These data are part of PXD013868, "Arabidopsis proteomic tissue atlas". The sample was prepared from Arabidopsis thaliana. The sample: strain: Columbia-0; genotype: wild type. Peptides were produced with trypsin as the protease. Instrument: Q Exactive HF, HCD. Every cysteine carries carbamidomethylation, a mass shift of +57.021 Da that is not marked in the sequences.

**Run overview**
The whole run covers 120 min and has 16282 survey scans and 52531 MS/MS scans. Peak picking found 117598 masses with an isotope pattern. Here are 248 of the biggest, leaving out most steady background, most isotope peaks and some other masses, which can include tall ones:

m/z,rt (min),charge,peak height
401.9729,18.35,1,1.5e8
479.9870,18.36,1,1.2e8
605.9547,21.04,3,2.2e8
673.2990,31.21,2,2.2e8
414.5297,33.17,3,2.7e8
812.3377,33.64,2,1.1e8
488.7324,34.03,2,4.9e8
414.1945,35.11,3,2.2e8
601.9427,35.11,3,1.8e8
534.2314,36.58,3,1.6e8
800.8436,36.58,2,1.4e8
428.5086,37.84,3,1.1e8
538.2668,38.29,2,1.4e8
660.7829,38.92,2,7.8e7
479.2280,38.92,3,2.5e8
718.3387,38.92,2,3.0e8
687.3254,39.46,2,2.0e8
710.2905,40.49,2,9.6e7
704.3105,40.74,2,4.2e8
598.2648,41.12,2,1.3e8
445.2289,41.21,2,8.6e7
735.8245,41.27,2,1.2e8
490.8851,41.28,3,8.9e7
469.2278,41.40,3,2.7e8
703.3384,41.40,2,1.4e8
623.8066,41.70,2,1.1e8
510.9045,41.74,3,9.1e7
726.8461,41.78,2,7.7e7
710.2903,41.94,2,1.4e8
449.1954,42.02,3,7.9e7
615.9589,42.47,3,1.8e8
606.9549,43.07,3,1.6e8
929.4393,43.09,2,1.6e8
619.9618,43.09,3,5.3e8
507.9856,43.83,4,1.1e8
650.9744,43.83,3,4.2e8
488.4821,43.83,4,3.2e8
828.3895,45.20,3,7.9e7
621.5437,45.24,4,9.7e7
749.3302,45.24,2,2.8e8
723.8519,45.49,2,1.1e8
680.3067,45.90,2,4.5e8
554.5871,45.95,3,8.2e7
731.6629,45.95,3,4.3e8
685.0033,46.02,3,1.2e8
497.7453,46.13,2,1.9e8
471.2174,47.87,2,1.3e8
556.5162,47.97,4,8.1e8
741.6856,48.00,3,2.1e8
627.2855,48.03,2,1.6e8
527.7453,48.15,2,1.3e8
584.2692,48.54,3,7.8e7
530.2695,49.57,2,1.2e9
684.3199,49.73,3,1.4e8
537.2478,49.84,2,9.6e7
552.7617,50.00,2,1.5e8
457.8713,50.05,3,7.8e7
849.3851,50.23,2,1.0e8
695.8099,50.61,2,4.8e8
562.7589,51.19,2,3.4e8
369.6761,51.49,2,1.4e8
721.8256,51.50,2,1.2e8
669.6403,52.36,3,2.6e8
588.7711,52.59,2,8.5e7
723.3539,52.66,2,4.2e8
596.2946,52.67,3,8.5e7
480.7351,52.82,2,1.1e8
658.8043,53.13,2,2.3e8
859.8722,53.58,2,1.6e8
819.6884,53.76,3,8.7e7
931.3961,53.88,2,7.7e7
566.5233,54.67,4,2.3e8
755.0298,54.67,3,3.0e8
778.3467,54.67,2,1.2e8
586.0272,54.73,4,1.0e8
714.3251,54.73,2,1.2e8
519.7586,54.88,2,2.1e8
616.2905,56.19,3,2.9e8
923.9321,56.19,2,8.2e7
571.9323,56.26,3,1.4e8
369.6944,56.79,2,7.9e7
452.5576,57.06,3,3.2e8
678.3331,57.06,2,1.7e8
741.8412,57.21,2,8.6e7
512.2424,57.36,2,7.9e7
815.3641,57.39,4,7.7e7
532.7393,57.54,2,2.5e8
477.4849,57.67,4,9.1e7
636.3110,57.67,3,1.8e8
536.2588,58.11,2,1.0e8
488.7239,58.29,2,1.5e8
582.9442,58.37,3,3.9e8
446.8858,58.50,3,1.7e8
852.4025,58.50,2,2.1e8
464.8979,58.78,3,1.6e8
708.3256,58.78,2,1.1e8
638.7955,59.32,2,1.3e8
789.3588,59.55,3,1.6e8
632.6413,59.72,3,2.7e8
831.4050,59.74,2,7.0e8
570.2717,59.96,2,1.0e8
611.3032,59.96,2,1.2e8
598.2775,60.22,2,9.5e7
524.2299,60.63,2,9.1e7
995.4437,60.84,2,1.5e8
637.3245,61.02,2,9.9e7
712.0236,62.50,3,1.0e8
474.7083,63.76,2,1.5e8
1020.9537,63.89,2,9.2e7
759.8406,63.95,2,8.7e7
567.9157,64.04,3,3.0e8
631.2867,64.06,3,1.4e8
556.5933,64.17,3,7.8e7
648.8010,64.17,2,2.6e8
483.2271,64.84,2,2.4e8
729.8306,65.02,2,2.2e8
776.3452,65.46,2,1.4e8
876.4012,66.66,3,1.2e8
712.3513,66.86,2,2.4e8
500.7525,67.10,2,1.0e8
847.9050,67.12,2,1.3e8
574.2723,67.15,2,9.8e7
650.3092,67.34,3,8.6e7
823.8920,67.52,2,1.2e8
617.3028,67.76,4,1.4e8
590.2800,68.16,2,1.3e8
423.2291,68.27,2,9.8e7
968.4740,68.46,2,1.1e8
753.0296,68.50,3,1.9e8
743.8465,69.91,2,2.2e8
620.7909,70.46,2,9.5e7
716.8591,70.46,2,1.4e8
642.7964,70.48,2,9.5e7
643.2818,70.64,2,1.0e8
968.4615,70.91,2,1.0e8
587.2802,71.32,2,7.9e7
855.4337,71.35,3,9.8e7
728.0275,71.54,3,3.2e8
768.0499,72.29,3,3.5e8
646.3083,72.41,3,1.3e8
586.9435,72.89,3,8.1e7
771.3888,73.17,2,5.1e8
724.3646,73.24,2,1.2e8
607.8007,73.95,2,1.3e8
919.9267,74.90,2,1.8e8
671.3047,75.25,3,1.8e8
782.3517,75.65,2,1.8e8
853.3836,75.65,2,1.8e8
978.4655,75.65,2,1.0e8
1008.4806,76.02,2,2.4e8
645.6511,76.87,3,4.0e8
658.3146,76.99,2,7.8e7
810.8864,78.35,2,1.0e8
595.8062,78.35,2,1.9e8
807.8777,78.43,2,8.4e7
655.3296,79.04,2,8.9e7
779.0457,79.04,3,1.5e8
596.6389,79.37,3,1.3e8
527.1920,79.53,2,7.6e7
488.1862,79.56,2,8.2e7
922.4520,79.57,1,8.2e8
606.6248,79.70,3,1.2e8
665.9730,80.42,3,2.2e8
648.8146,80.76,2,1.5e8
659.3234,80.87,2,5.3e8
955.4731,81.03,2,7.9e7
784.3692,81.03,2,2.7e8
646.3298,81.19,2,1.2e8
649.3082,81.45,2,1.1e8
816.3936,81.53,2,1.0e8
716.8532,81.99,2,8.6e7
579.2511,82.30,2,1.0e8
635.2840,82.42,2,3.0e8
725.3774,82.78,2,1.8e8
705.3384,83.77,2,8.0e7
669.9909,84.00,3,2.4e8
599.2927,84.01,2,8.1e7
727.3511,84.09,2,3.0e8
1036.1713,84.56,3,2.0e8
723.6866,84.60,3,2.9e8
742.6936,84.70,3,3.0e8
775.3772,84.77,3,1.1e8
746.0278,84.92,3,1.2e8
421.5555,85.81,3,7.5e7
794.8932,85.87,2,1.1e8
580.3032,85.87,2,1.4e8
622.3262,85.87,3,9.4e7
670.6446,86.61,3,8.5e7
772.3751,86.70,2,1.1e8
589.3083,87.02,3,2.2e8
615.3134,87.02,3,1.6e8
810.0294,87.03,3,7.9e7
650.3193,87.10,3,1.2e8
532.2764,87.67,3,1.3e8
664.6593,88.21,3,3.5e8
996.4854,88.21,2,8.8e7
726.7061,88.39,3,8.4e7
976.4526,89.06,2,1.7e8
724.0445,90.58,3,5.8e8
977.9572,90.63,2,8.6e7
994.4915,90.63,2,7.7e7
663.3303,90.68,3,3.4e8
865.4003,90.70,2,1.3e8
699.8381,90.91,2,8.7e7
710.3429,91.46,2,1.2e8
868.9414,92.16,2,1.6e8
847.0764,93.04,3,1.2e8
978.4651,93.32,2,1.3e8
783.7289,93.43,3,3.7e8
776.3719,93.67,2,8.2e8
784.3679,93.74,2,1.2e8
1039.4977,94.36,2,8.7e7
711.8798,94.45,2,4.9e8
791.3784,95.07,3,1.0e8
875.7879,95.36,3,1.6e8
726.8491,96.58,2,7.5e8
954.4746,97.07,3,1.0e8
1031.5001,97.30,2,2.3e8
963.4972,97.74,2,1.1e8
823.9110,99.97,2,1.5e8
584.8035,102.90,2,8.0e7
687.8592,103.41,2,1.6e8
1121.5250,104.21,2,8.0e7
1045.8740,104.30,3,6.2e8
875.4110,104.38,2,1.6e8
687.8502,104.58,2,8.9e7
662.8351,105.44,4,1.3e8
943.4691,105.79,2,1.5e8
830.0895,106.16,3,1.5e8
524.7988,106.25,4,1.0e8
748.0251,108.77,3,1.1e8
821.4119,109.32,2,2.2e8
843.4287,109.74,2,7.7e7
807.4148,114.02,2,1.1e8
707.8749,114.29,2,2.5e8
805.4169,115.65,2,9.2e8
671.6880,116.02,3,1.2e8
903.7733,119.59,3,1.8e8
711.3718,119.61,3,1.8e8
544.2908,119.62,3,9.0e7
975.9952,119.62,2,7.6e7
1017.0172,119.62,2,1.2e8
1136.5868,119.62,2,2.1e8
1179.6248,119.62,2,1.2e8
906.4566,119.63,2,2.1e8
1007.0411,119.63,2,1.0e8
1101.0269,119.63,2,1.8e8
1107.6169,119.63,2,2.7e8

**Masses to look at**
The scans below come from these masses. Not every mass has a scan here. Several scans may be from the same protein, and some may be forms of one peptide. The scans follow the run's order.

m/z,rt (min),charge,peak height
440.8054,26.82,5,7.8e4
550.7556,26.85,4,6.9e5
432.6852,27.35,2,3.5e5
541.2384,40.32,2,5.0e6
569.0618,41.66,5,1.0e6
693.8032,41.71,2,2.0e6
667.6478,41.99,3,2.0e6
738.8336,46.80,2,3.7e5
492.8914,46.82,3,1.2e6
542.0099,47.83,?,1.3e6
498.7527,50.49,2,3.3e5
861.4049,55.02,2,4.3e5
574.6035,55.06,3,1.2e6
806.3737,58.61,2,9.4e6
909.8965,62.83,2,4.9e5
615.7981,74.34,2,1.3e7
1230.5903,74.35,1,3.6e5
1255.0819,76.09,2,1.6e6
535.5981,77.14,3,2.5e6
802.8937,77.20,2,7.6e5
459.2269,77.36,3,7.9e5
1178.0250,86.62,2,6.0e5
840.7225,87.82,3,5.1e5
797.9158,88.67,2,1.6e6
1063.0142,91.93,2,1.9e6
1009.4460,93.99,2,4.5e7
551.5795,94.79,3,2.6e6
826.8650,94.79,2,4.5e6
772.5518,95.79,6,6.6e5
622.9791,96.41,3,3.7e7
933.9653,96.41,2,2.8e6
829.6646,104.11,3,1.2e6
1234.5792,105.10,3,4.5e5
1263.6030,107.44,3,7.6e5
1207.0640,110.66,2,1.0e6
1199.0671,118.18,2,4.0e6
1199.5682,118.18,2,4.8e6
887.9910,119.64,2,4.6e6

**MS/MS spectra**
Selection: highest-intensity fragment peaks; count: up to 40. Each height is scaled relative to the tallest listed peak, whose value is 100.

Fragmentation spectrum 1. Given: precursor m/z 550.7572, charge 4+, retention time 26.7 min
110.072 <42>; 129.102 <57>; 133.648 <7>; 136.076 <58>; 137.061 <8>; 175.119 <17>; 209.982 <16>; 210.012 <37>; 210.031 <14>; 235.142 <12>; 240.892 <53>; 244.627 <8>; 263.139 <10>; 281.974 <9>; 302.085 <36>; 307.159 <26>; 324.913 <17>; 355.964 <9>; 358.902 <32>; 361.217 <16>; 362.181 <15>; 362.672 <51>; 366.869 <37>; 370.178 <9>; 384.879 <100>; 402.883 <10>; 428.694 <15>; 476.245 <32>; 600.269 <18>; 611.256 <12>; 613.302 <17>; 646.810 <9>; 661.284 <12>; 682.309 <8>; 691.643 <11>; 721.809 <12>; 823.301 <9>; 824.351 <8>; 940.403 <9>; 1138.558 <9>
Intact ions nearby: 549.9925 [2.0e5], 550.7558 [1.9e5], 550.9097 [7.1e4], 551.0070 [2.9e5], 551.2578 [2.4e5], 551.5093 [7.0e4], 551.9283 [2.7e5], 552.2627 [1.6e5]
Rank 1: KSHRDDVYVEDDQHDSVR (prob. 0.90)
Marked peaks: 136.076 is immonium Y | 362.672 is y6-NH3++ | 110.072 is immonium H | 476.245 is y4 | 307.159 is y5++ | 600.269 is y10++ | 175.119 is y1 | 613.302 is y5 | 361.217 is y3 | 362.181 is y6-H2O++ | 428.694 is y7++ | 721.809 is b12-NH3++ | 370.178 is b6++

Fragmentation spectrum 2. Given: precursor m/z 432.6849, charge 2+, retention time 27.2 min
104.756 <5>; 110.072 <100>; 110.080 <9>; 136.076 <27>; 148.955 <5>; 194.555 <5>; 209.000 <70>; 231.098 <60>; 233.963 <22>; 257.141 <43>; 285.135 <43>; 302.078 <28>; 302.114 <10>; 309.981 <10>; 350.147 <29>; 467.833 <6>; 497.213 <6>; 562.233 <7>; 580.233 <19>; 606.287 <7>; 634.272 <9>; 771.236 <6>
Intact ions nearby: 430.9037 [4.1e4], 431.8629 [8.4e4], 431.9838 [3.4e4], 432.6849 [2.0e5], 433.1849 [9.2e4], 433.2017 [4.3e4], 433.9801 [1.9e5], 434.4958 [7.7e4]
Rank 1: HFPDHPD (prob. 0.80)
Marked peaks: 110.072 is immonium H | 231.098 is y2 | 285.135 is b2 | 257.141 is a2 | 350.147 is y3-H2O | 580.233 is y5 | 634.272 is b5 | 562.233 is y5-H2O | 497.213 is b4

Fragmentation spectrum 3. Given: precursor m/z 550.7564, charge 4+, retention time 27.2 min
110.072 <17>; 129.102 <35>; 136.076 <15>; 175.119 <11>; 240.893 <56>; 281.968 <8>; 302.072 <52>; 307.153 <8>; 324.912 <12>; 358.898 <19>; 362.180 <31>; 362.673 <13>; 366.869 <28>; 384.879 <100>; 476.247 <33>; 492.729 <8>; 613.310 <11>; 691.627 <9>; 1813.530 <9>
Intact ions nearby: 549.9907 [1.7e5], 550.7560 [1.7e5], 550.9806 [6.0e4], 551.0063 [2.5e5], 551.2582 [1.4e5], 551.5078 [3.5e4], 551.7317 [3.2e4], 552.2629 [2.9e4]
The same precursor as scan 1. Recurring here: that scan's y1, y4, y5 and y5++.
Rank 1: KSHRDDVYVEDDQHDSVR (prob. 0.60)
Marked peaks: 476.247 is y4 | 362.180 is y6-H2O++ | 110.072 is immonium H | 136.076 is immonium Y | 362.673 is y6-NH3++ | 175.119 is y1 | 613.310 is y5 | 307.153 is y5++ | 492.729 is b8-NH3++

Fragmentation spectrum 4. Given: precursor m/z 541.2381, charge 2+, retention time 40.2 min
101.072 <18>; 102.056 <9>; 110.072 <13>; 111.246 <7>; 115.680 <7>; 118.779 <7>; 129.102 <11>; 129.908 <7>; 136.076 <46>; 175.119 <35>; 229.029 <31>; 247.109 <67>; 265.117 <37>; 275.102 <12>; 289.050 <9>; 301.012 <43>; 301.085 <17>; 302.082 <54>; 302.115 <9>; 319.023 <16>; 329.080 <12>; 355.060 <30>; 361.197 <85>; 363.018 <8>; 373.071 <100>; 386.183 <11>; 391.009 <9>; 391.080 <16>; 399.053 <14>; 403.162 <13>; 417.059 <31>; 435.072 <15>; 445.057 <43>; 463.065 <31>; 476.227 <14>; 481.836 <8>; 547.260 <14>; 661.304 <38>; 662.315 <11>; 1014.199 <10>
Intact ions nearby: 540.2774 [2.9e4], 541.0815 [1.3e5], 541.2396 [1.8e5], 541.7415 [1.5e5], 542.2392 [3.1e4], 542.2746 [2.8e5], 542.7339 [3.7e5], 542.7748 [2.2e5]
Rank 1: EYQNADWR (prob. 0.99)
Marked peaks: 361.197 is y2 | 136.076 is immonium Y | 661.304 is y5 | 265.117 is a2 | 175.119 is y1 | 101.072 is immonium Q | 476.227 is y3 | 547.260 is y4 | 403.162 is b3-H2O | 275.102 is b2-H2O | 386.183 is y6-H2O++ | 102.056 is a1

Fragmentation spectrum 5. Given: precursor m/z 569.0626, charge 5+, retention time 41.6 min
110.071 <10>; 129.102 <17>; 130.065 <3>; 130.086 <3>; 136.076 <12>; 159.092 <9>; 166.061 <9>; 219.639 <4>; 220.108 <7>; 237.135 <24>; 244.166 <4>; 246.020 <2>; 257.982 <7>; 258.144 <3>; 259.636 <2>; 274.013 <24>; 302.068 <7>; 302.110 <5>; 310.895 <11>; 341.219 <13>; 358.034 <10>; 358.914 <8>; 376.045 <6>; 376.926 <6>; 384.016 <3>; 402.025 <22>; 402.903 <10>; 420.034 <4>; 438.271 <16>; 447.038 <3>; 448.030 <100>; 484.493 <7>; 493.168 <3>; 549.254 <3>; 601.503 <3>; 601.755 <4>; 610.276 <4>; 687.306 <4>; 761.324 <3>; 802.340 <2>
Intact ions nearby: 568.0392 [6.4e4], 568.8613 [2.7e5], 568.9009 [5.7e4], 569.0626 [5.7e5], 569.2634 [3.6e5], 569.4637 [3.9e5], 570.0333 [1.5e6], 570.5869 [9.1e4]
Rank 1: VHTGYEWNKYNQTHYDHDNPPPK picked at isotope +1 (prob. 0.85)
Marked peaks: 237.135 is b2 | 129.102 is y1-H2O | 438.271 is y4 | 341.219 is y3 | 136.076 is immonium Y | 110.071 is immonium H | 159.092 is immonium W | 244.166 is y2 | 219.639 is y4++ | 687.306 is b6 | 610.276 is y10++ | 130.086 is y1-NH3

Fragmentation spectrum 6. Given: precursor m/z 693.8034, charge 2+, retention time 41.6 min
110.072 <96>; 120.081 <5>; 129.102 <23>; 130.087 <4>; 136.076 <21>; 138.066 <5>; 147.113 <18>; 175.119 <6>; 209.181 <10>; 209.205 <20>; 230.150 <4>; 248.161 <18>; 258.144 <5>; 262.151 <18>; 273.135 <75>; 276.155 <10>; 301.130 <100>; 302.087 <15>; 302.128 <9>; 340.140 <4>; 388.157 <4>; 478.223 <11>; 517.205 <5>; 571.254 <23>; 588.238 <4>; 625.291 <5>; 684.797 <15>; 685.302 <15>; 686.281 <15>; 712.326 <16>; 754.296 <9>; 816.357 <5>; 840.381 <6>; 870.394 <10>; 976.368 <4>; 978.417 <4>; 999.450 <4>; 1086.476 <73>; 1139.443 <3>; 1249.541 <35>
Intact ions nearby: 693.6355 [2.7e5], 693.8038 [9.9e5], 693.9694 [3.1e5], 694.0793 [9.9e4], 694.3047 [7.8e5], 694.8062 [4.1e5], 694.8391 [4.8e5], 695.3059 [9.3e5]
Rank 1: HYSEAIDCYTK (prob. 0.99)
Marked peaks: 301.130 is b2 | 110.072 is immonium H | 273.135 is a2 | 1086.476 is y9 | 1249.541 is y10 | 571.254 is y4 | 129.102 is y1-H2O | 136.076 is immonium Y | 248.161 is y2 | 147.113 is y1 | 685.302 is prec-H2O++ isotope | 684.797 is prec-H2O++ | 686.281 is y5 | 870.394 is y7 | 816.357 is b7 | 517.205 is b4 | 999.450 is y8 | 976.368 is b8 | 130.087 is y1-NH3 | 230.150 is y2-H2O | 588.238 is b5 | 388.157 is b3 | 1139.443 is b9

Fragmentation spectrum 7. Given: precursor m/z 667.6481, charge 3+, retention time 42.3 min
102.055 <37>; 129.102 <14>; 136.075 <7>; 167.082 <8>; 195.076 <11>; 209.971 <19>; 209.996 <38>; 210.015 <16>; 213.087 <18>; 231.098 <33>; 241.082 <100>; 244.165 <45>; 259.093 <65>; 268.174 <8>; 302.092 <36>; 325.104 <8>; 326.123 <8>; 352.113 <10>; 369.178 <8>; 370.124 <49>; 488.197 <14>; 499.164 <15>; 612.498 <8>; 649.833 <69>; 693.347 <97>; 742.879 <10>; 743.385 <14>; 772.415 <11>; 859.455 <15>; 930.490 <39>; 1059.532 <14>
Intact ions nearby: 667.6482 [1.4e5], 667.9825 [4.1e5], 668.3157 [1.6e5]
Rank 1: EEEEVSPAAEASAEEAKPK (prob. 0.99)
Marked peaks: 241.082 is b2-H2O | 693.347 is y14++ | 649.833 is y13++ | 259.093 is b2 | 370.124 is b3-H2O | 244.165 is y2 | 930.490 is y9 | 102.055 is a1 | 231.098 is a2 | 499.164 is b4-H2O | 859.455 is y8 | 129.102 is y1-H2O | 1059.532 is y10 | 743.385 is y15++ isotope | 772.415 is y7 | 742.879 is y15++ | 369.178 is internal PAAE

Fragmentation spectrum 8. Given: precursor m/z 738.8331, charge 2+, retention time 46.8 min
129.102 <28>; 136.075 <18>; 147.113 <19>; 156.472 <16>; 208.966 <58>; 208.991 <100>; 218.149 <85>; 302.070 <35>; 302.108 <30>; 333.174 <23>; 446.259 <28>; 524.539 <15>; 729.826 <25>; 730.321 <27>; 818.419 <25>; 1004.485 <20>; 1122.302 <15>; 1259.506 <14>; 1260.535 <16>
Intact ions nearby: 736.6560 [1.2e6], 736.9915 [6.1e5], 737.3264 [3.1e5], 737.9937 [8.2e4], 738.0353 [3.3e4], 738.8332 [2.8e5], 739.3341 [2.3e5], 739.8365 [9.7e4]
Rank 1: ENDNWDEKLDAK (prob. 0.90)
Marked peaks: 218.149 is y2 | 129.102 is y1-H2O | 446.259 is y4 | 730.321 is prec-NH3++ | 818.419 is y7 | 729.826 is prec-H2O++ | 333.174 is y3 | 147.113 is y1 | 1259.506 is b10

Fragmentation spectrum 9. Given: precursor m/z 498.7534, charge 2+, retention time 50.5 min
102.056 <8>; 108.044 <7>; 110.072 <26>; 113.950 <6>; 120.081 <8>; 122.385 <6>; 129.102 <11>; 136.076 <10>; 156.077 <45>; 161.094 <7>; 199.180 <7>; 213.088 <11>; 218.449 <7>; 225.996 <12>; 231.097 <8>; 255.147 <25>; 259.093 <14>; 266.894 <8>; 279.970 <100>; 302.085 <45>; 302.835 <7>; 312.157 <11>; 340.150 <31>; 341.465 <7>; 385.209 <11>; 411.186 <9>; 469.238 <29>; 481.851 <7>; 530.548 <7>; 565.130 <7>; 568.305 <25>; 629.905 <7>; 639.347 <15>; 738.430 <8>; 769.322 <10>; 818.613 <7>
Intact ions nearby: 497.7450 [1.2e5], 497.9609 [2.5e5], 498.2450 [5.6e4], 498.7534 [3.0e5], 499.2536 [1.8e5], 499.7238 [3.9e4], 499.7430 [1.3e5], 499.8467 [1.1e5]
Rank 1: EEVAVDVVH (prob. 0.99)
Marked peaks: 156.077 is y1 | 340.150 is b3-H2O | 469.238 is y4 | 110.072 is immonium H | 255.147 is y2 | 568.305 is y5 | 639.347 is y6 | 259.093 is b2 | 385.209 is internal VAVD | 411.186 is b4-H2O | 231.097 is a2 | 102.056 is a1

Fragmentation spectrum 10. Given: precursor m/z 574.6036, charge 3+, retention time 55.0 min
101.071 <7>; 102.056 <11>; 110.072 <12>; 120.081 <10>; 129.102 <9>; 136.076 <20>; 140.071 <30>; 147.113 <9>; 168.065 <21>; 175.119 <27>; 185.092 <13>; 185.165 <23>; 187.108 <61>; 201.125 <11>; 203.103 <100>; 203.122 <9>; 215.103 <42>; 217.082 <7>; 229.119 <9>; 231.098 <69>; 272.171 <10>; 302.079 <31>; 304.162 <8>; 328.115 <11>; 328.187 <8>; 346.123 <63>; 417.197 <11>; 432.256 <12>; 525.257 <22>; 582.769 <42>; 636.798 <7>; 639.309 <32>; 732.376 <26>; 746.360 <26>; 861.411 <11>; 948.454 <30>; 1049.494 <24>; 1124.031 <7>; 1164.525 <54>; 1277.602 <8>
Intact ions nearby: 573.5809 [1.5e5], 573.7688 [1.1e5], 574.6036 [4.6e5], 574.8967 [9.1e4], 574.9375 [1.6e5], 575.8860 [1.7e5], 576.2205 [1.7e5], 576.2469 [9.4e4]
Rank 1: TEDVIDTSENWKER (prob. 0.99)
Marked peaks: 203.103 is a2 | 231.098 is b2 | 346.123 is b3 | 187.108 is internal DV-CO | 1164.525 is y9 | 582.769 is y9++ | 215.103 is internal DV | 639.309 is y10++ | 948.454 is y7 | 175.119 is y1 | 732.376 is y5 | 746.360 is y12++ | 1049.494 is y8 | 525.257 is y8++ | 432.256 is y3 | 102.056 is immonium E | 201.125 is internal ID-CO | 328.115 is b3-H2O | 861.411 is y6 | 417.197 is internal IDTS | 229.119 is internal ID | 1277.602 is y10 | 304.162 is y2 | 328.187 is internal DVI | 217.082 is internal DT

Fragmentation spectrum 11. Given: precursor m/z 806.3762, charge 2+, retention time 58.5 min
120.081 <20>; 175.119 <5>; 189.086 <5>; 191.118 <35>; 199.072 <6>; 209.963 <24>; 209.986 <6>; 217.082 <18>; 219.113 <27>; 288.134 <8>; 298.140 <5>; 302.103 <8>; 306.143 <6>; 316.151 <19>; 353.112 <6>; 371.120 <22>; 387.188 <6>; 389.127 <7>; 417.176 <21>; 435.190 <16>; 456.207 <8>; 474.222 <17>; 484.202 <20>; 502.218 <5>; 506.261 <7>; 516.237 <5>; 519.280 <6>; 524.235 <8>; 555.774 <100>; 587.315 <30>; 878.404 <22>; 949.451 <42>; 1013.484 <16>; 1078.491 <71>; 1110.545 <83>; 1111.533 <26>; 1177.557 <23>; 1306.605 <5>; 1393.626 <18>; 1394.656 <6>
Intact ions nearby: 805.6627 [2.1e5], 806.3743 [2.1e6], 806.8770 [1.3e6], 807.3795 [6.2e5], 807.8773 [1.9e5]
Rank 1: AFSEVEATEEATEAK (prob. 0.99)
Marked peaks: 1078.491 is y10 | 949.451 is y9 | 191.118 is a2 | 219.113 is b2 | 1177.557 is y11 | 878.404 is y8 | 417.176 is b4-H2O | 120.081 is immonium F | 316.151 is internal SEV | 1393.626 is y13 | 217.082 is internal SE | 435.190 is b4 | 288.134 is b3-H2O | 519.280 is y5 | 306.143 is b3 | 199.072 is internal SE-H2O | 1306.605 is y12 | 189.086 is internal SE-CO | 516.237 is b5-H2O | 298.140 is internal SEV-H2O

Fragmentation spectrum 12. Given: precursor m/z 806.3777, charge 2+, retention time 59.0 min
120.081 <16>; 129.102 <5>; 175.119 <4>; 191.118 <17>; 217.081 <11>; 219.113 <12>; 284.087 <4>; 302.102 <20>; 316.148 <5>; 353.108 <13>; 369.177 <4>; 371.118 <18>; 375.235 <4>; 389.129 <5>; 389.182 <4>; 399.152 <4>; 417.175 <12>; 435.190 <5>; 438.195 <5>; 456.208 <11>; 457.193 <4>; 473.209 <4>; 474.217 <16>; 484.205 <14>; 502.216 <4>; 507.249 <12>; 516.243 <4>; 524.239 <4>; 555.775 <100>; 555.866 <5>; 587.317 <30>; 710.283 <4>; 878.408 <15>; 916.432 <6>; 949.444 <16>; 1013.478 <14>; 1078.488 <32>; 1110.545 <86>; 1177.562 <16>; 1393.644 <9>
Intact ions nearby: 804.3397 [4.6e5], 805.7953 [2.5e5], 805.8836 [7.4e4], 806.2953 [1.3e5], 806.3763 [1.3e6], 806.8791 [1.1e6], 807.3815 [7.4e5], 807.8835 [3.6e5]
Same precursor as scan 11. Shared peaks include scan 11's b2, b4, y8, y9, y10, y11 and y13.
Rank 1: AFSEVEATEEATEAK (prob. 0.90)
Marked peaks: 1078.488 is y10 | 191.118 is a2 | 1177.562 is y11 | 120.081 is immonium F | 949.444 is y9 | 878.408 is y8 | 219.113 is b2 | 417.175 is b4-H2O | 1393.644 is y13 | 129.102 is y1-H2O | 316.148 is internal SEV | 435.190 is b4 | 516.243 is b5-H2O | 389.182 is y7++
Another precursor seems to contribute: EGDSIPPDVDPDTVR (2+), giving 175.119 is y1 | 375.235 is y3 | 389.129 is b4 | 502.216 is b5 | 587.317 is y5 | 916.432 is y8 | 1110.545 is y10

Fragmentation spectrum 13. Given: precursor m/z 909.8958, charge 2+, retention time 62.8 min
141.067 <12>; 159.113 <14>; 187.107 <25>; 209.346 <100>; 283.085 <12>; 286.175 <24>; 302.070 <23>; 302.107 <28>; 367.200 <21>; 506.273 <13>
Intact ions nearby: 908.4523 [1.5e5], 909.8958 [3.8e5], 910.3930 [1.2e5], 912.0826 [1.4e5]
Rank 1: SVVADDGDDGFQM(+15.99)VYGK (prob. 0.60)
Marked peaks: 187.107 is b2 | 286.175 is b3 | 367.200 is y3 | 159.113 is a2

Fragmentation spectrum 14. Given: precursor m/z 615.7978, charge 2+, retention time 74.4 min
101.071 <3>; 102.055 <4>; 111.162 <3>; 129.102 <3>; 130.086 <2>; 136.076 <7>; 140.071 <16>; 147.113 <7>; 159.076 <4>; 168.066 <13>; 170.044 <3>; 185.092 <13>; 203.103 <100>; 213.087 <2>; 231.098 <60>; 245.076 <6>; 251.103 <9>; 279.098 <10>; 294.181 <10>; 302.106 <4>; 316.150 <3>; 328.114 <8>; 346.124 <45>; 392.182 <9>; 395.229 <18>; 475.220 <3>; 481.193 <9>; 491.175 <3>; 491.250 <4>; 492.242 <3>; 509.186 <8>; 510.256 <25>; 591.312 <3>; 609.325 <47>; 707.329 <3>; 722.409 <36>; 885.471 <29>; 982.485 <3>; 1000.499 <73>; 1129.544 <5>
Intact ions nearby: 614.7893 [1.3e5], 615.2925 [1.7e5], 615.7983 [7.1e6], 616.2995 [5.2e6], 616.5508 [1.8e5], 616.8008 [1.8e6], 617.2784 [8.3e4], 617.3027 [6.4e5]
Rank 1: TEDYIVDTFK (prob. 0.99)
Marked peaks: 203.103 is a2 | 1000.499 is y8 | 231.098 is b2 | 609.325 is y5 | 346.124 is b3 | 722.409 is y6 | 885.471 is y7 | 510.256 is y4 | 395.229 is y3 | 294.181 is y2 | 279.098 is internal DY | 481.193 is a4 | 251.103 is internal DY-CO | 392.182 is internal DYI | 328.114 is b3-H2O | 509.186 is b4 | 147.113 is y1 | 136.076 is immonium Y | 245.076 is internal ED | 1129.544 is y9 | 102.055 is immonium E | 491.250 is internal DYIV | 129.102 is y1-H2O | 982.485 is y8-H2O | 316.150 is internal VDT | 492.242 is y4-H2O | 591.312 is y5-H2O | 491.175 is b4-H2O | 213.087 is b2-H2O | 130.086 is y1-NH3

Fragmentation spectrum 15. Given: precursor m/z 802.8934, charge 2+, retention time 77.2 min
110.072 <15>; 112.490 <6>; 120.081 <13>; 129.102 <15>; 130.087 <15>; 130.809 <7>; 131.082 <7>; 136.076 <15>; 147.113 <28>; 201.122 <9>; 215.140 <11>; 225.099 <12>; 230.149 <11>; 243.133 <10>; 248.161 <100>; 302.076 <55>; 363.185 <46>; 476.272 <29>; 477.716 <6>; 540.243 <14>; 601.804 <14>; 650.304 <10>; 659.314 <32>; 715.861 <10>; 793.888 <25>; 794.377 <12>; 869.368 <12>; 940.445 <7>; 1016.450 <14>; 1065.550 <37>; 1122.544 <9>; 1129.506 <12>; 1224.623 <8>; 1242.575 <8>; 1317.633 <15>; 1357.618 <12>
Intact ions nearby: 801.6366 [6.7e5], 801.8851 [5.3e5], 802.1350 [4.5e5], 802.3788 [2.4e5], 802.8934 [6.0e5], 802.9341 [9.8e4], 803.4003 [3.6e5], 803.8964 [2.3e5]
Rank 1: SSLN(+0.98)HDDVFILDTK (prob. 0.99)
Marked peaks: 248.161 is y2 | 363.185 is y3 | 1065.550 is y9 | 659.314 is y11++ | 476.272 is y4 | 147.113 is y1 | 793.888 is prec-H2O++ | 130.087 is y1-NH3 | 129.102 is y1-H2O | 1317.633 is y11 | 110.072 is immonium H | 601.804 is y10++ | 1016.450 is b9 | 540.243 is b5 | 120.081 is immonium F | 869.368 is b8 | 1129.506 is b10 | 1357.618 is b12 | 794.377 is prec-NH3++ | 230.149 is y2-H2O | 650.304 is y11-H2O++ | 715.861 is y12++ | 201.122 is internal SL | 1242.575 is b11

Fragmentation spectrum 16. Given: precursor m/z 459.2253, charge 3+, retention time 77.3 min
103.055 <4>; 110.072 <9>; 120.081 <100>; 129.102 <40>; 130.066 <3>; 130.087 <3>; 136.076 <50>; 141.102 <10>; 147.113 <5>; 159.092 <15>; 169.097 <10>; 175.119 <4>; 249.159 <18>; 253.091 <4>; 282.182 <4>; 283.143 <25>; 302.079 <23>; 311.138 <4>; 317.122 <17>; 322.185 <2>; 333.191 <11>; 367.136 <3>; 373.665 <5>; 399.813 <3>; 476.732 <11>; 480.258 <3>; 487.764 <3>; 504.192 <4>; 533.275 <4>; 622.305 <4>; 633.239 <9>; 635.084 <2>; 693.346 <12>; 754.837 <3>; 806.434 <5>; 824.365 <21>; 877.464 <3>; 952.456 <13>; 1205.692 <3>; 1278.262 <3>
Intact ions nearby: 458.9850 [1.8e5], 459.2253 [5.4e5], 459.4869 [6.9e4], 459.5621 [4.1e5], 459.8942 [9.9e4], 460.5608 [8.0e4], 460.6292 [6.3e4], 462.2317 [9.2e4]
Rank 1: FYIKDDNFWK (prob. 0.99)
Marked peaks: 120.081 is immonium F | 136.076 is immonium Y | 129.102 is y1-H2O | 283.143 is a2 | 824.365 is y6 | 159.092 is immonium W | 952.456 is y7 | 333.191 is y2 | 476.732 is y7++ | 147.113 is y1 | 311.138 is b2 | 533.275 is y8++ | 130.087 is y1-NH3 | 480.258 is y3
Another precursor seems to contribute: DHNHELLPALAYHFR (4+), giving 175.119 is y1 | 253.091 is b2 | 367.136 is b3 | 633.239 is b5 | 693.346 is y5 | 806.434 is y6

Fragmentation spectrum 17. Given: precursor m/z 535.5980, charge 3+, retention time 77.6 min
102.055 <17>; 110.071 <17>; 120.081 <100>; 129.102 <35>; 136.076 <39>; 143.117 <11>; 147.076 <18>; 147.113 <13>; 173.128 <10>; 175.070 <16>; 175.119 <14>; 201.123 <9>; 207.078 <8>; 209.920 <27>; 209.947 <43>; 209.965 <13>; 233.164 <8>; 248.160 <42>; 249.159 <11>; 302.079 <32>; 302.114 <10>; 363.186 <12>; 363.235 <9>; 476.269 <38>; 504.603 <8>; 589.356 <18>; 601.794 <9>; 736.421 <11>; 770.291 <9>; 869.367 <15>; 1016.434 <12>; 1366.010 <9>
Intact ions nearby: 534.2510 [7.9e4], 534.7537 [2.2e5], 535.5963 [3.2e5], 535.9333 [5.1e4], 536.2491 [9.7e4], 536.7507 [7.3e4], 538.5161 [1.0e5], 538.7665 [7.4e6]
The same neutral mass as scan 15, at another charge and at about the same time. Shared peaks include that scan's b8, b9, y1, y2, y3 and y4.
Rank 1: SSLN(+0.98)HDDVFILDTK (prob. 0.95)
Marked peaks: 120.081 is immonium F | 248.160 is y2 | 476.269 is y4 | 129.102 is y1-H2O | 147.076 is a2 | 589.356 is y5 | 110.071 is immonium H | 175.070 is b2 | 869.367 is b8 | 147.113 is y1 | 363.186 is y3 | 1016.434 is b9 | 736.421 is y6 | 173.128 is internal SL-CO | 201.123 is internal SL | 770.291 is b7

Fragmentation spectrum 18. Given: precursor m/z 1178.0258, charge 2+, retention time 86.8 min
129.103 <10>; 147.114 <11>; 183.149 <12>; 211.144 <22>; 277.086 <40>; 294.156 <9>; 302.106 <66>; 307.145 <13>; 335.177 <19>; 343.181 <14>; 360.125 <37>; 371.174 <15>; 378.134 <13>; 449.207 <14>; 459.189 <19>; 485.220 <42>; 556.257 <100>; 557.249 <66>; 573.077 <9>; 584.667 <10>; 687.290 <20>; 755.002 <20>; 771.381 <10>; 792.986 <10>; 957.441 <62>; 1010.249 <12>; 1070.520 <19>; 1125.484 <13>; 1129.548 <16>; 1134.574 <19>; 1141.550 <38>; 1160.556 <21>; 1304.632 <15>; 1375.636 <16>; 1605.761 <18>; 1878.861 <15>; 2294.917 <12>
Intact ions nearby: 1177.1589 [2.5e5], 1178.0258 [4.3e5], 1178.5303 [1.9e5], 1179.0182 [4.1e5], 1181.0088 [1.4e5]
Rank 1: M(+15.99)ETVGSETEAYAIADTISYCK (prob. 0.99)
Marked peaks: 557.249 is y4 | 957.441 is y8 | 277.086 is b2 | 1141.550 is y10 | 360.125 is b3-H2O | 459.189 is b4-H2O | 1070.520 is y9 | 1605.761 is y14 | 1375.636 is y12 | 1878.861 is y17 | 1304.632 is y11 | 378.134 is b3 | 307.145 is y2 | 147.114 is y1 | 771.381 is y6 | 129.103 is y1-H2O

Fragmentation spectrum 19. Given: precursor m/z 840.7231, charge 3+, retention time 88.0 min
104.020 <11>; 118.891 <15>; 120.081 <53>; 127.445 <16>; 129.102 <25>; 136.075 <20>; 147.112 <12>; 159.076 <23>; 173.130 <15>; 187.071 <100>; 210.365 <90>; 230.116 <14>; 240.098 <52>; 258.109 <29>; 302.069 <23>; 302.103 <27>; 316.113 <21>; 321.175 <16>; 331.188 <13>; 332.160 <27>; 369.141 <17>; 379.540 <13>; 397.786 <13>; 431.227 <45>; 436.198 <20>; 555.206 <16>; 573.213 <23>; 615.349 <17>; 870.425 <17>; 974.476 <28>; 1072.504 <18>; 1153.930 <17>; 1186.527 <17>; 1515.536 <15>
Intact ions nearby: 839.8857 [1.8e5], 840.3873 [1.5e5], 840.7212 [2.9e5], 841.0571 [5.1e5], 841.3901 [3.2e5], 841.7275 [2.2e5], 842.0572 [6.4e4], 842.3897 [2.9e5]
Rank 1: GEEQEPSFVLAFNSDSPHLN(+0.98)SSK (prob. 0.90)
Marked peaks: 187.071 is b2 | 120.081 is immonium F | 240.098 is internal EQ-H2O | 431.227 is internal PSFV | 258.109 is internal EQ | 974.476 is y18++ | 332.160 is internal PSF | 129.102 is y1-H2O | 159.076 is a2 | 573.213 is b5 | 316.113 is b3 | 436.198 is y4 | 1072.504 is y10 | 615.349 is internal PSFVLA | 1186.527 is y11 | 870.425 is y8 | 321.175 is y3 | 555.206 is b5-H2O | 147.112 is y1

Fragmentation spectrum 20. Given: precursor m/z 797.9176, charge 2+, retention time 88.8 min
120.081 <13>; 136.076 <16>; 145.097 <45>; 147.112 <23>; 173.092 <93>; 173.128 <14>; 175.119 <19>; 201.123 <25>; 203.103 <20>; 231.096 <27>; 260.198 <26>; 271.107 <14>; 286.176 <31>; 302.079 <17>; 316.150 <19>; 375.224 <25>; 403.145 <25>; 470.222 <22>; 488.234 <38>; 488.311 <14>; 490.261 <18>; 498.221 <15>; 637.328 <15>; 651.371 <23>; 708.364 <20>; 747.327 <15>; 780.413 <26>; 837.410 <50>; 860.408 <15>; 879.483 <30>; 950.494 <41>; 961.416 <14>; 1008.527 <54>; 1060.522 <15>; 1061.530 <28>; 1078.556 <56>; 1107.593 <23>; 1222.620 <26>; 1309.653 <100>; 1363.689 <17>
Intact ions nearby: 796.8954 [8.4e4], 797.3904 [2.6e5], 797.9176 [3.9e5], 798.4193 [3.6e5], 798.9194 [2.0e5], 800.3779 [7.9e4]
Rank 1: TAISDVEVEYIDIK (prob. 0.99)
Marked peaks: 1309.653 is y11 | 173.092 is b2 | 1008.527 is y8 | 145.097 is a2 | 488.234 is b5 | 286.176 is b3 | 879.483 is y7 | 780.413 is y6 | 1222.620 is y10 | 260.198 is y2 | 375.224 is y3 | 201.123 is internal IS | 1107.593 is y9 | 147.112 is y1 | 651.371 is y5 | 470.222 is b5-H2O | 316.150 is internal ISD | 136.076 is immonium Y | 488.311 is y4 | 173.128 is internal IS-CO
Another precursor seems to contribute: TEDGIQIEAFSLDR (2+), giving 175.119 is y1 | 231.096 is b2 | 403.145 is b4 | 490.261 is y4 | 637.328 is y5 | 708.364 is y6 | 837.410 is y7 | 950.494 is y8 | 1078.556 is y9 | 1363.689 is y12

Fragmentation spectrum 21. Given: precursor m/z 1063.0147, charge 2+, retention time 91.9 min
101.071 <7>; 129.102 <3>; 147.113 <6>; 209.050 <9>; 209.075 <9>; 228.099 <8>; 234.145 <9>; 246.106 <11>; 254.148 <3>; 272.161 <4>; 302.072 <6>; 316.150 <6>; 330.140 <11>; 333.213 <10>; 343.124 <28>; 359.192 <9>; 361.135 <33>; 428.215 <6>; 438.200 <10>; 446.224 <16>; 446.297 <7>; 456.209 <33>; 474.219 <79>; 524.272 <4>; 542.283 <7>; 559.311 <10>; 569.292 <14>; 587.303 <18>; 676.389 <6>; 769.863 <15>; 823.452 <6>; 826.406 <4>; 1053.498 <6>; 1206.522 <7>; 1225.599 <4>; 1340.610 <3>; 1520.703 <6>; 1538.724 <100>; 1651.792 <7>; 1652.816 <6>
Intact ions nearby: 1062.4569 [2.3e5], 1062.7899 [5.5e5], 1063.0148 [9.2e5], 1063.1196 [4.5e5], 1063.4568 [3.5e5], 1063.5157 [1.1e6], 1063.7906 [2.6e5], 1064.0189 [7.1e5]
Rank 1: IDSSALPTDTADDFTEIVSK (prob. 0.99)
Marked peaks: 1538.724 is y14 | 474.219 is b5 | 361.135 is internal DSSA | 456.209 is b5-H2O | 587.303 is b6 | 446.224 is a5 | 769.863 is y14++ | 569.292 is b6-H2O | 246.106 is internal SSA | 333.213 is y3 | 559.311 is a6 | 234.145 is y2 | 359.192 is internal SSAL | 228.099 is internal SSA-H2O | 446.297 is y4 | 1651.792 is y15 | 316.150 is b3 | 1520.703 is y14-H2O | 676.389 is y6 | 147.113 is y1 | 823.452 is y7 | 826.406 is y15++ | 1225.599 is y11 | 272.161 is internal SAL | 254.148 is internal SAL-H2O | 129.102 is y1-H2O | 1340.610 is y12

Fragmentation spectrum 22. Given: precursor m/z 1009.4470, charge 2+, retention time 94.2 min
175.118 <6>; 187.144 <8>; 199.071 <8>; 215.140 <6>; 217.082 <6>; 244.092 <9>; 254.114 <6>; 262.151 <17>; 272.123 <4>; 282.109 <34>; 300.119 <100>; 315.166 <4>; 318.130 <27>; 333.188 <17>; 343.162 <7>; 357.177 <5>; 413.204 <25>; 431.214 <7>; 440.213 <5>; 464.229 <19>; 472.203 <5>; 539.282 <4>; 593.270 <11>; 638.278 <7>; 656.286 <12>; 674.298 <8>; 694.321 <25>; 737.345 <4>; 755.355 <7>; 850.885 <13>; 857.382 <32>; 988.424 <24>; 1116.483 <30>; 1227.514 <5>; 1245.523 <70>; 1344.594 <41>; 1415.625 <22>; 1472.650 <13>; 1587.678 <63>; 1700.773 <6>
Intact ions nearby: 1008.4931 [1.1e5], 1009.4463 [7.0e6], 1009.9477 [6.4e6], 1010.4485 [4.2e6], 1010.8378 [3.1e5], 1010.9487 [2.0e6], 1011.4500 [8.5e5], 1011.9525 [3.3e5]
Rank 1: DTTLN(+0.98)GAVEQMYTEMASR (prob. 0.99)
Marked peaks: 300.119 is b3-H2O | 1245.523 is y10 | 1587.678 is y14 | 1344.594 is y11 | 857.382 is y7 | 1116.483 is y9 | 318.130 is b3 | 413.204 is b4-H2O | 694.321 is y6 | 988.424 is y8 | 1415.625 is y12 | 464.229 is y4 | 262.151 is y2 | 333.188 is y3 | 1472.650 is y13 | 850.885 is y15++ | 656.286 is b7-H2O | 593.270 is y5 | 244.092 is internal N(+0.98)GA | 199.071 is b2-H2O | 674.298 is b7 | 187.144 is internal TL-CO | 431.214 is b4 | 755.355 is b8-H2O | 343.162 is internal N(+0.98)GAV | 175.118 is y1 | 215.140 is internal TL | 1700.773 is y15 | 217.082 is b2 | 357.177 is internal VEQ | 1227.514 is y10-H2O

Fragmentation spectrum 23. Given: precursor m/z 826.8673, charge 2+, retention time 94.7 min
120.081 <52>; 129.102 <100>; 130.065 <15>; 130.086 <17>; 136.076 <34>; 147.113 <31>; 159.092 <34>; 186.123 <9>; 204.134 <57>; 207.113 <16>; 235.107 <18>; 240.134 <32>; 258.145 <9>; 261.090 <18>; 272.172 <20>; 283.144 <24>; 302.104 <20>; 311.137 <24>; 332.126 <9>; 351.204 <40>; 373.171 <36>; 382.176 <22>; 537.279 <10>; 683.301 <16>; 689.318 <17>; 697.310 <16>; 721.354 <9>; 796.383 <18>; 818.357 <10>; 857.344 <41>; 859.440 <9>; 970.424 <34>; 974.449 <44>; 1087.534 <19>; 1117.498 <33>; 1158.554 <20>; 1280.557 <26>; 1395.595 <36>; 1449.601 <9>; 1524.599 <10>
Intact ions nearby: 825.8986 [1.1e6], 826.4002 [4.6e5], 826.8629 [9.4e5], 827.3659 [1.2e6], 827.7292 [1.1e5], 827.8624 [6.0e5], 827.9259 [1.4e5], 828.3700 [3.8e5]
Rank 1: KEDYFLCCWFGK (prob. 0.99)
Marked peaks: 129.102 is y1-H2O | 204.134 is y2 | 120.081 is immonium F | 857.344 is y6 | 351.204 is y3 | 373.171 is b3 | 1395.595 is y10 | 136.076 is immonium Y | 970.424 is y7 | 159.092 is immonium W | 1117.498 is y8 | 240.134 is b2-H2O | 147.113 is y1 | 1280.557 is y9 | 283.144 is internal YF-CO | 311.137 is internal YF | 796.383 is b6 | 130.086 is y1-NH3 | 683.301 is b5 | 697.310 is y5 | 537.279 is y4 | 818.357 is prec-NH3++ | 258.145 is b2 | 1449.601 is b10 | 186.123 is y2-H2O

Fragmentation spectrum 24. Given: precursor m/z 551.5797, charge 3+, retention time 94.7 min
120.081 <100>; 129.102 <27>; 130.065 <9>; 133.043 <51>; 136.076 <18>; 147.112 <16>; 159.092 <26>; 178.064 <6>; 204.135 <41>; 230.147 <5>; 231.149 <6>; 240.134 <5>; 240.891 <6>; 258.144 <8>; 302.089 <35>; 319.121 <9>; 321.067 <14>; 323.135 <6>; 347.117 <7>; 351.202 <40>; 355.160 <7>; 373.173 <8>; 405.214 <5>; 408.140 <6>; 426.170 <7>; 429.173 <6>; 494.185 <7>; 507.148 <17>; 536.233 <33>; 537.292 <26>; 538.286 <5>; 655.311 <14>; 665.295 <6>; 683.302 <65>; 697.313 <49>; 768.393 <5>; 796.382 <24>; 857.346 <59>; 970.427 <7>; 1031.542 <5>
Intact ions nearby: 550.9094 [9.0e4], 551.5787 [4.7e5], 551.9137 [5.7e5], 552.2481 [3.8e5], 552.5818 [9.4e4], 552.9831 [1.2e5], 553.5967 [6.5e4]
Same neutral mass as scan 23, at another charge and at about the same time. The peaks in common include scan 23's b5, b6, y1, y2, y3, y5, y6 and y7.
Rank 1: KEDYFLCCWFGK (prob. 0.99)
Marked peaks: 120.081 is immonium F | 683.302 is b5 | 857.346 is y6 | 133.043 is immonium C(cam) | 697.313 is y5 | 204.135 is y2 | 351.202 is y3 | 536.233 is b4 | 129.102 is y1-H2O | 159.092 is immonium W | 796.382 is b6 | 136.076 is immonium Y | 507.148 is internal CCW | 147.112 is y1 | 321.067 is internal CC | 655.311 is a5 | 319.121 is internal CW-CO | 258.144 is b2 | 373.173 is b3 | 970.427 is y7 | 494.185 is internal CWF | 347.117 is internal CW | 355.160 is b3-H2O | 408.140 is internal EDY | 665.295 is b5-H2O | 429.173 is y6++ | 240.134 is b2-H2O | 768.393 is a6 | 230.147 is a2

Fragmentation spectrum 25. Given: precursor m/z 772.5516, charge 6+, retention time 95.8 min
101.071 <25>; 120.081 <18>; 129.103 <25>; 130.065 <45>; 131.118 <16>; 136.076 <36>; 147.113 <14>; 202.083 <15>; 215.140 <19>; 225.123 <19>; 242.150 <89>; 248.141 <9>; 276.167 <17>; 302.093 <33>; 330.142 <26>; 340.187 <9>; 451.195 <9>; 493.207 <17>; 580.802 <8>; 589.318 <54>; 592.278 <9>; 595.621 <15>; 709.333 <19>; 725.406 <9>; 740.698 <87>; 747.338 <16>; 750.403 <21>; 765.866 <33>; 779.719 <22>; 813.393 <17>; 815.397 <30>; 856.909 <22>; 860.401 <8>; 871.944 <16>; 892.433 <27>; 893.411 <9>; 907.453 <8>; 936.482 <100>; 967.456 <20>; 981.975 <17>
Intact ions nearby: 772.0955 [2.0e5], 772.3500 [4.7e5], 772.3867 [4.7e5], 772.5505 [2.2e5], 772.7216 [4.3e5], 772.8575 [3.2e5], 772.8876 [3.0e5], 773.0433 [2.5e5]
Rank 1: EIQGHESDKFLSYFKPCIIPLEGGVASGFKKPEEEEFETR picked at isotope +2 (prob. 0.60)
Marked peaks: 136.076 is immonium Y | 892.433 is y15++ | 101.071 is immonium Q | 856.909 is y14++ | 709.333 is y19+++ | 225.123 is b2-H2O | 215.140 is a2 | 120.081 is immonium F | 813.393 is y13++ | 276.167 is y2

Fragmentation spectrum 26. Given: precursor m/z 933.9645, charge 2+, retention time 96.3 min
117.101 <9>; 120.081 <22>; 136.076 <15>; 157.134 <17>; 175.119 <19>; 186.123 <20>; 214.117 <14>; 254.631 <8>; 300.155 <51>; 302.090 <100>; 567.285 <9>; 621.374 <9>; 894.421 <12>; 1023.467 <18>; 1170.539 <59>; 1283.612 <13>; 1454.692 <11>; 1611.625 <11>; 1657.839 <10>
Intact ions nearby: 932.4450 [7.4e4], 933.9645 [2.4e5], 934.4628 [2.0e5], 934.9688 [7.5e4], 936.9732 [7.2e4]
Rank 1: ALDLGNLFEEEEGFKR (prob. 0.90)
Marked peaks: 1170.539 is y9 | 300.155 is b3 | 120.081 is immonium F | 175.119 is y1 | 1023.467 is y8 | 157.134 is a2 | 1283.612 is y10 | 894.421 is y7 | 1454.692 is y12 | 567.285 is b6-NH3

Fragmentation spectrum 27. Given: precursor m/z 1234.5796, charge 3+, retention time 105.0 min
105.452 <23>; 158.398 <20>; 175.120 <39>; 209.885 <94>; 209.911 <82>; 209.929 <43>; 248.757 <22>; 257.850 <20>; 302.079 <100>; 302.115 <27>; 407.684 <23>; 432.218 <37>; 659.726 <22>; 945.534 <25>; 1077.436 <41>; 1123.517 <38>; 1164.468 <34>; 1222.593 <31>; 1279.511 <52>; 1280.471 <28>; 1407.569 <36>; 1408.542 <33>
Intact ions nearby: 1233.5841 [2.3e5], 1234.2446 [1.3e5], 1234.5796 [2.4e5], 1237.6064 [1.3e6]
Rank 1: APLSGNMMHIAVVGINNQMSLLQDSGDEDQTQER picked at isotope +3 (prob. 0.45) / APLSGNMMHIAVVGINN(+0.98)QMSLLQDSGDEDQTQER picked at isotope +2 (prob. 0.05) / APLSGNMMHIAVVGIN(+0.98)NQMSLLQDSGDEDQTQER picked at isotope +2 (prob. 0.05)
Deamidation and a 13C precursor both add about 1 Da.
Marked peaks (top candidate): 1279.511 is y11 | 1077.436 is y9 | 175.120 is y1 | 1123.517 is b11 | 432.218 is y3 | 1407.569 is y12 | 1164.468 is y10 | 1222.593 is b12

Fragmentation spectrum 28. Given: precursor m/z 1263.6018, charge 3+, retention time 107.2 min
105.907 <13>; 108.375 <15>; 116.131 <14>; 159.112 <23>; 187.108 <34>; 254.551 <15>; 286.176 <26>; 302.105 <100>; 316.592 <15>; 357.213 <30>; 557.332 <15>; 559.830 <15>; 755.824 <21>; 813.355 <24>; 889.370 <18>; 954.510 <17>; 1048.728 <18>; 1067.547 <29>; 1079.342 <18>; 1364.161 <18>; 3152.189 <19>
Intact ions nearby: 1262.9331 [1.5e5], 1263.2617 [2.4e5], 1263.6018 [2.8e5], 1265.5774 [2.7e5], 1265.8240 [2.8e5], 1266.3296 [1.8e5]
Rank 1: SVVAESEEVMIDDISSLGNTDTQIADGPPGDSAGPGKK picked at isotope +2 (prob. 0.50) / SVVAESEEVMIDDISSLGN(+0.98)TDTQIADGPPGDSAGPGKK picked at isotope +1 (prob. 0.05)
Deamidation and a 13C precursor both add about 1 Da.
Marked peaks (top candidate): 187.108 is b2 | 357.213 is b4 | 1067.547 is y12 | 286.176 is b3 | 813.355 is b8-H2O | 159.112 is a2

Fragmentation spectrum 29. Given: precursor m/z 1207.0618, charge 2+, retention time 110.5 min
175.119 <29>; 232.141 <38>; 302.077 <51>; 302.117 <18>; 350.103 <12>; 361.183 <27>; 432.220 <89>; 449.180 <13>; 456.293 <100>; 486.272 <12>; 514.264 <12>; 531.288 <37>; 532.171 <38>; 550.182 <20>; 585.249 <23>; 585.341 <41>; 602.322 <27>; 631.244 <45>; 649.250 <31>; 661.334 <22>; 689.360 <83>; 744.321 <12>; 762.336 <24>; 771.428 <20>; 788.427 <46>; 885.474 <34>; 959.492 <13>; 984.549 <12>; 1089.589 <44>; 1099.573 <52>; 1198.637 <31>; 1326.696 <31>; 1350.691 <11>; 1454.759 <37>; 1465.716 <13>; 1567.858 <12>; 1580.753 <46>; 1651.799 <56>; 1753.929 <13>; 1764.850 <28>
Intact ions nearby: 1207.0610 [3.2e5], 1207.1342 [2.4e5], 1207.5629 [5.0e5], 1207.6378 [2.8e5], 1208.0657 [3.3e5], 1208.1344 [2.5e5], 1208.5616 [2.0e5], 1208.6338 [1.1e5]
Rank 1: EASDM(+15.99)VLADDNFSTIVSAVAEGR (prob. 0.99)
Marked peaks: 432.220 is y4 | 689.360 is y7 | 1651.799 is y16 | 788.427 is y8 | 1580.753 is y15 | 631.244 is b6-H2O | 1089.589 is y11 | 232.141 is y2 | 532.171 is b5-H2O | 531.288 is y5 | 649.250 is b6 | 175.119 is y1 | 361.183 is y3 | 602.322 is y6 | 762.336 is b7 | 585.249 is b6-CH4SO | 550.182 is b5 | 1465.716 is y14 | 514.264 is y5-NH3 | 350.103 is internal SDM(+15.99) | 744.321 is b7-H2O | 984.549 is y10-H2O | 1350.691 is y13

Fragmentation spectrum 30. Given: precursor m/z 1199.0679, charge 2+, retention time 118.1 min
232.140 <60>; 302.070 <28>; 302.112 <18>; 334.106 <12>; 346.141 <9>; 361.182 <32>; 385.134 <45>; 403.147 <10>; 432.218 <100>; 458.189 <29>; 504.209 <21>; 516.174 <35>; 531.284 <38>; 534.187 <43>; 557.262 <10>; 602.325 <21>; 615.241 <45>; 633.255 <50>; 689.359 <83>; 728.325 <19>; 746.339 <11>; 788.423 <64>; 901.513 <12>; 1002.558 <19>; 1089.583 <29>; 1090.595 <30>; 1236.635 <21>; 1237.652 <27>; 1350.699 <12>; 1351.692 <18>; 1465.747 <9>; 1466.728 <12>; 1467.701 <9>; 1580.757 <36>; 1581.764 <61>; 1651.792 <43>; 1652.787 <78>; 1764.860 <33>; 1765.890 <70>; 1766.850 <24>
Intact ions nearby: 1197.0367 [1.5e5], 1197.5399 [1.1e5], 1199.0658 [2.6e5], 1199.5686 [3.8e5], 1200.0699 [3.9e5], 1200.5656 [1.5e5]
Relative to scan 29, this peptide measures about 15.99 Da lighter. Shared peaks include scan 29's y6, y7, y8, y11, y13, y14, y15 and y16. Shifted by that mass: scan 29's b5 to 534.187, b6 to 633.255, b7 to 746.339.
Rank 1: EASDMVLADDNFSTIVSAVAEGR (prob. 0.99)
Marked peaks: 432.218 is y4 | 689.359 is y7 | 1652.787 is y16 isotope | 788.423 is y8 | 1581.764 is y15 isotope | 232.140 is y2 | 633.255 is b6 | 615.241 is b6-H2O | 385.134 is b4-H2O | 534.187 is b5 | 1651.792 is y16 | 531.284 is y5 | 1580.757 is y15 | 516.174 is b5-H2O | 1764.860 is y17 | 361.182 is y3 | 1090.595 is y11 isotope | 1089.583 is y11 | 602.325 is y6 | 728.325 is b7-H2O | 1002.558 is y10 | 1351.692 is y13 isotope | 1350.699 is y13 | 901.513 is y9 | 334.106 is internal SDM | 746.339 is b7 | 403.147 is b4 | 346.141 is internal DMV | 1465.747 is y14

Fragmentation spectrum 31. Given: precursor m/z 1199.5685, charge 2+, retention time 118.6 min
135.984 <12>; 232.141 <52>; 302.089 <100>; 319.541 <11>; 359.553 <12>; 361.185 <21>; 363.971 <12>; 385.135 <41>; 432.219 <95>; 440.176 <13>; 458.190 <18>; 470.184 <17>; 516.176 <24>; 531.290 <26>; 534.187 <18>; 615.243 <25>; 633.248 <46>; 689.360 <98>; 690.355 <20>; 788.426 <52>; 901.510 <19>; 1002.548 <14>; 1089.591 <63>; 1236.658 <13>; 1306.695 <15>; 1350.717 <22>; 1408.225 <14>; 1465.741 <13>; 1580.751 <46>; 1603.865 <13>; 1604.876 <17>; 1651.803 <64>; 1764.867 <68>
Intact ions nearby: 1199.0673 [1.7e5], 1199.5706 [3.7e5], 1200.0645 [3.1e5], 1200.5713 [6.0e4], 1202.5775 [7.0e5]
Rank 1: EASDMVLADDNFSTIVSAVAEGR picked at isotope +1 (prob. 0.99)
Marked peaks: 689.360 is y7 | 432.219 is y4 | 1764.867 is y17 | 1651.803 is y16 | 1089.591 is y11 | 788.426 is y8 | 232.141 is y2 | 1580.751 is y15 | 633.248 is b6 | 385.135 is b4-H2O | 531.290 is y5 | 615.243 is b6-H2O | 516.176 is b5-H2O | 1350.717 is y13 | 361.185 is y3 | 901.510 is y9 | 534.187 is b5 | 1002.548 is y10 | 1236.658 is y12 | 1465.741 is y14

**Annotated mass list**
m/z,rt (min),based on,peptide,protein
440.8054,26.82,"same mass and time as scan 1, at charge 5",KSHRDDVYVEDDQHDSVR,Protein kinase domain-containing protein (A0A654EQ67)
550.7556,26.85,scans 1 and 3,KSHRDDVYVEDDQHDSVR,Protein kinase domain-containing protein (A0A654EQ67)
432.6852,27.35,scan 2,HFPDHPD (uncertain),"NIT1, if the peptide is right"
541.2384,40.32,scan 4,EYQNADWR,RRP6L2
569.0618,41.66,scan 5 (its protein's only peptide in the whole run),VHTGYEWNKYNQTHYDHDNPPPK picked at isotope +1,CTN (rests on one peptide)
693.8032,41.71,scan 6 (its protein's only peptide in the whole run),HYSEAIDCYTK,F20D22.10 (rests on one peptide)
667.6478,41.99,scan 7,EEEEVSPAAEASAEEAKPK,VLN3
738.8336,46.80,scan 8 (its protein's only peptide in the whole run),ENDNWDEKLDAK,At5g45490 (rests on one peptide)
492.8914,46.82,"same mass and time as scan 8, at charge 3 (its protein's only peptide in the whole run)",ENDNWDEKLDAK,At5g45490 (rests on one peptide)
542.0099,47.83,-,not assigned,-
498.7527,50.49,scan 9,EEVAVDVVH,Uncharacterized protein (A0A5S9YAR6)
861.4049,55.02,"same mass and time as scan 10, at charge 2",TEDVIDTSENWKER,a variant or close relative of Protein kinase domain-containing protein (A0A654EQ67)
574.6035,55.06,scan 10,TEDVIDTSENWKER,a variant or close relative of Protein kinase domain-containing protein (A0A654EQ67)
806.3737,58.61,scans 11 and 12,AFSEVEATEEATEAK,VLN3
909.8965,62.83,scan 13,SVVADDGDDGFQM(+15.99)VYGK (uncertain),"RRP6L2, if the peptide is right"
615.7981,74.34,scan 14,TEDYIVDTFK,RRP6L2
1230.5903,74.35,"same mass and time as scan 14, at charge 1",TEDYIVDTFK,RRP6L2
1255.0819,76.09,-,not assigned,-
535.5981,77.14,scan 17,SSLN(+0.98)HDDVFILDTK,VLN3
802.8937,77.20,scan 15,SSLN(+0.98)HDDVFILDTK,VLN3
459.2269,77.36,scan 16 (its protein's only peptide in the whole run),FYIKDDNFWK,BGAL17 (rests on one peptide)
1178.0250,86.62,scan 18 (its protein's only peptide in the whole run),M(+15.99)ETVGSETEAYAIADTISYCK,CLPR1 (rests on one peptide)
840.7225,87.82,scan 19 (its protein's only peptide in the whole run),GEEQEPSFVLAFNSDSPHLN(+0.98)SSK,SEH1 (rests on one peptide)
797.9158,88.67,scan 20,TAISDVEVEYIDIK,TWN2
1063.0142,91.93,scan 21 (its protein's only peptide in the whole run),IDSSALPTDTADDFTEIVSK,SRF7 (rests on one peptide)
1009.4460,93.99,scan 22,DTTLN(+0.98)GAVEQMYTEMASR,RPL18AB (or a close relative)
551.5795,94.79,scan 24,KEDYFLCCWFGK,VLN3
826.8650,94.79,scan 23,KEDYFLCCWFGK,VLN3
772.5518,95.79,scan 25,EIQGHESDKFLSYFKPCIIPLEGGVASGFKKPEEEEFETR picked at isotope +2 (uncertain),"VLN3, if the peptide is right"
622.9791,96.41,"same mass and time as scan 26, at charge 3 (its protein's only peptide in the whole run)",ALDLGNLFEEEEGFKR,CIPK26 (rests on one peptide)
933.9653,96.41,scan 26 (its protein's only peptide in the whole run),ALDLGNLFEEEEGFKR,CIPK26 (rests on one peptide)
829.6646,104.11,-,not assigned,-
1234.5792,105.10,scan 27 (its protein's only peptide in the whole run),APLSGNMMHIAVVGINNQMSLLQDSGDEDQTQER picked at isotope +3 (only a guess),"ACC2, if the peptide is right (rests on one peptide)"
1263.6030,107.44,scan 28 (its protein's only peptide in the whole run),SVVAESEEVMIDDISSLGNTDTQIADGPPGDSAGPGKK picked at isotope +2 (uncertain),"POL, if the peptide is right (rests on one peptide)"
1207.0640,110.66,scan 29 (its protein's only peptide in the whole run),EASDM(+15.99)VLADDNFSTIVSAVAEGR,ECA2 (rests on one peptide)
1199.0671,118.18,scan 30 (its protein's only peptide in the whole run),EASDMVLADDNFSTIVSAVAEGR,ECA2 (rests on one peptide)
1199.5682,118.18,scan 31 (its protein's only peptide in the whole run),EASDMVLADDNFSTIVSAVAEGR picked at isotope +1,ECA2 (rests on one peptide)
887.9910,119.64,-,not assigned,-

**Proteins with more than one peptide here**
- Scans 1 and 10: 2 peptides of Protein kinase domain-containing protein (AN1_LOCUS6378, A0A654EQ67) or of its close relatives. Scan 3 may belong here too.
- Scans 4 and 14: 2 peptides of Protein RRP6-like 2 (RRP6L2, A9LLI7). These scans cover residues 307-316 and 391-398 of its 870 residues. Scan 13 may belong here too.
- Scans 7, 11, 12, 15, 17, 23 and 24: 4 peptides of Villin-3 (VLN3, O81645). These scans cover residues 160-173, 433-444 and 860-893 of its 965 residues. Scan 25 may belong here too.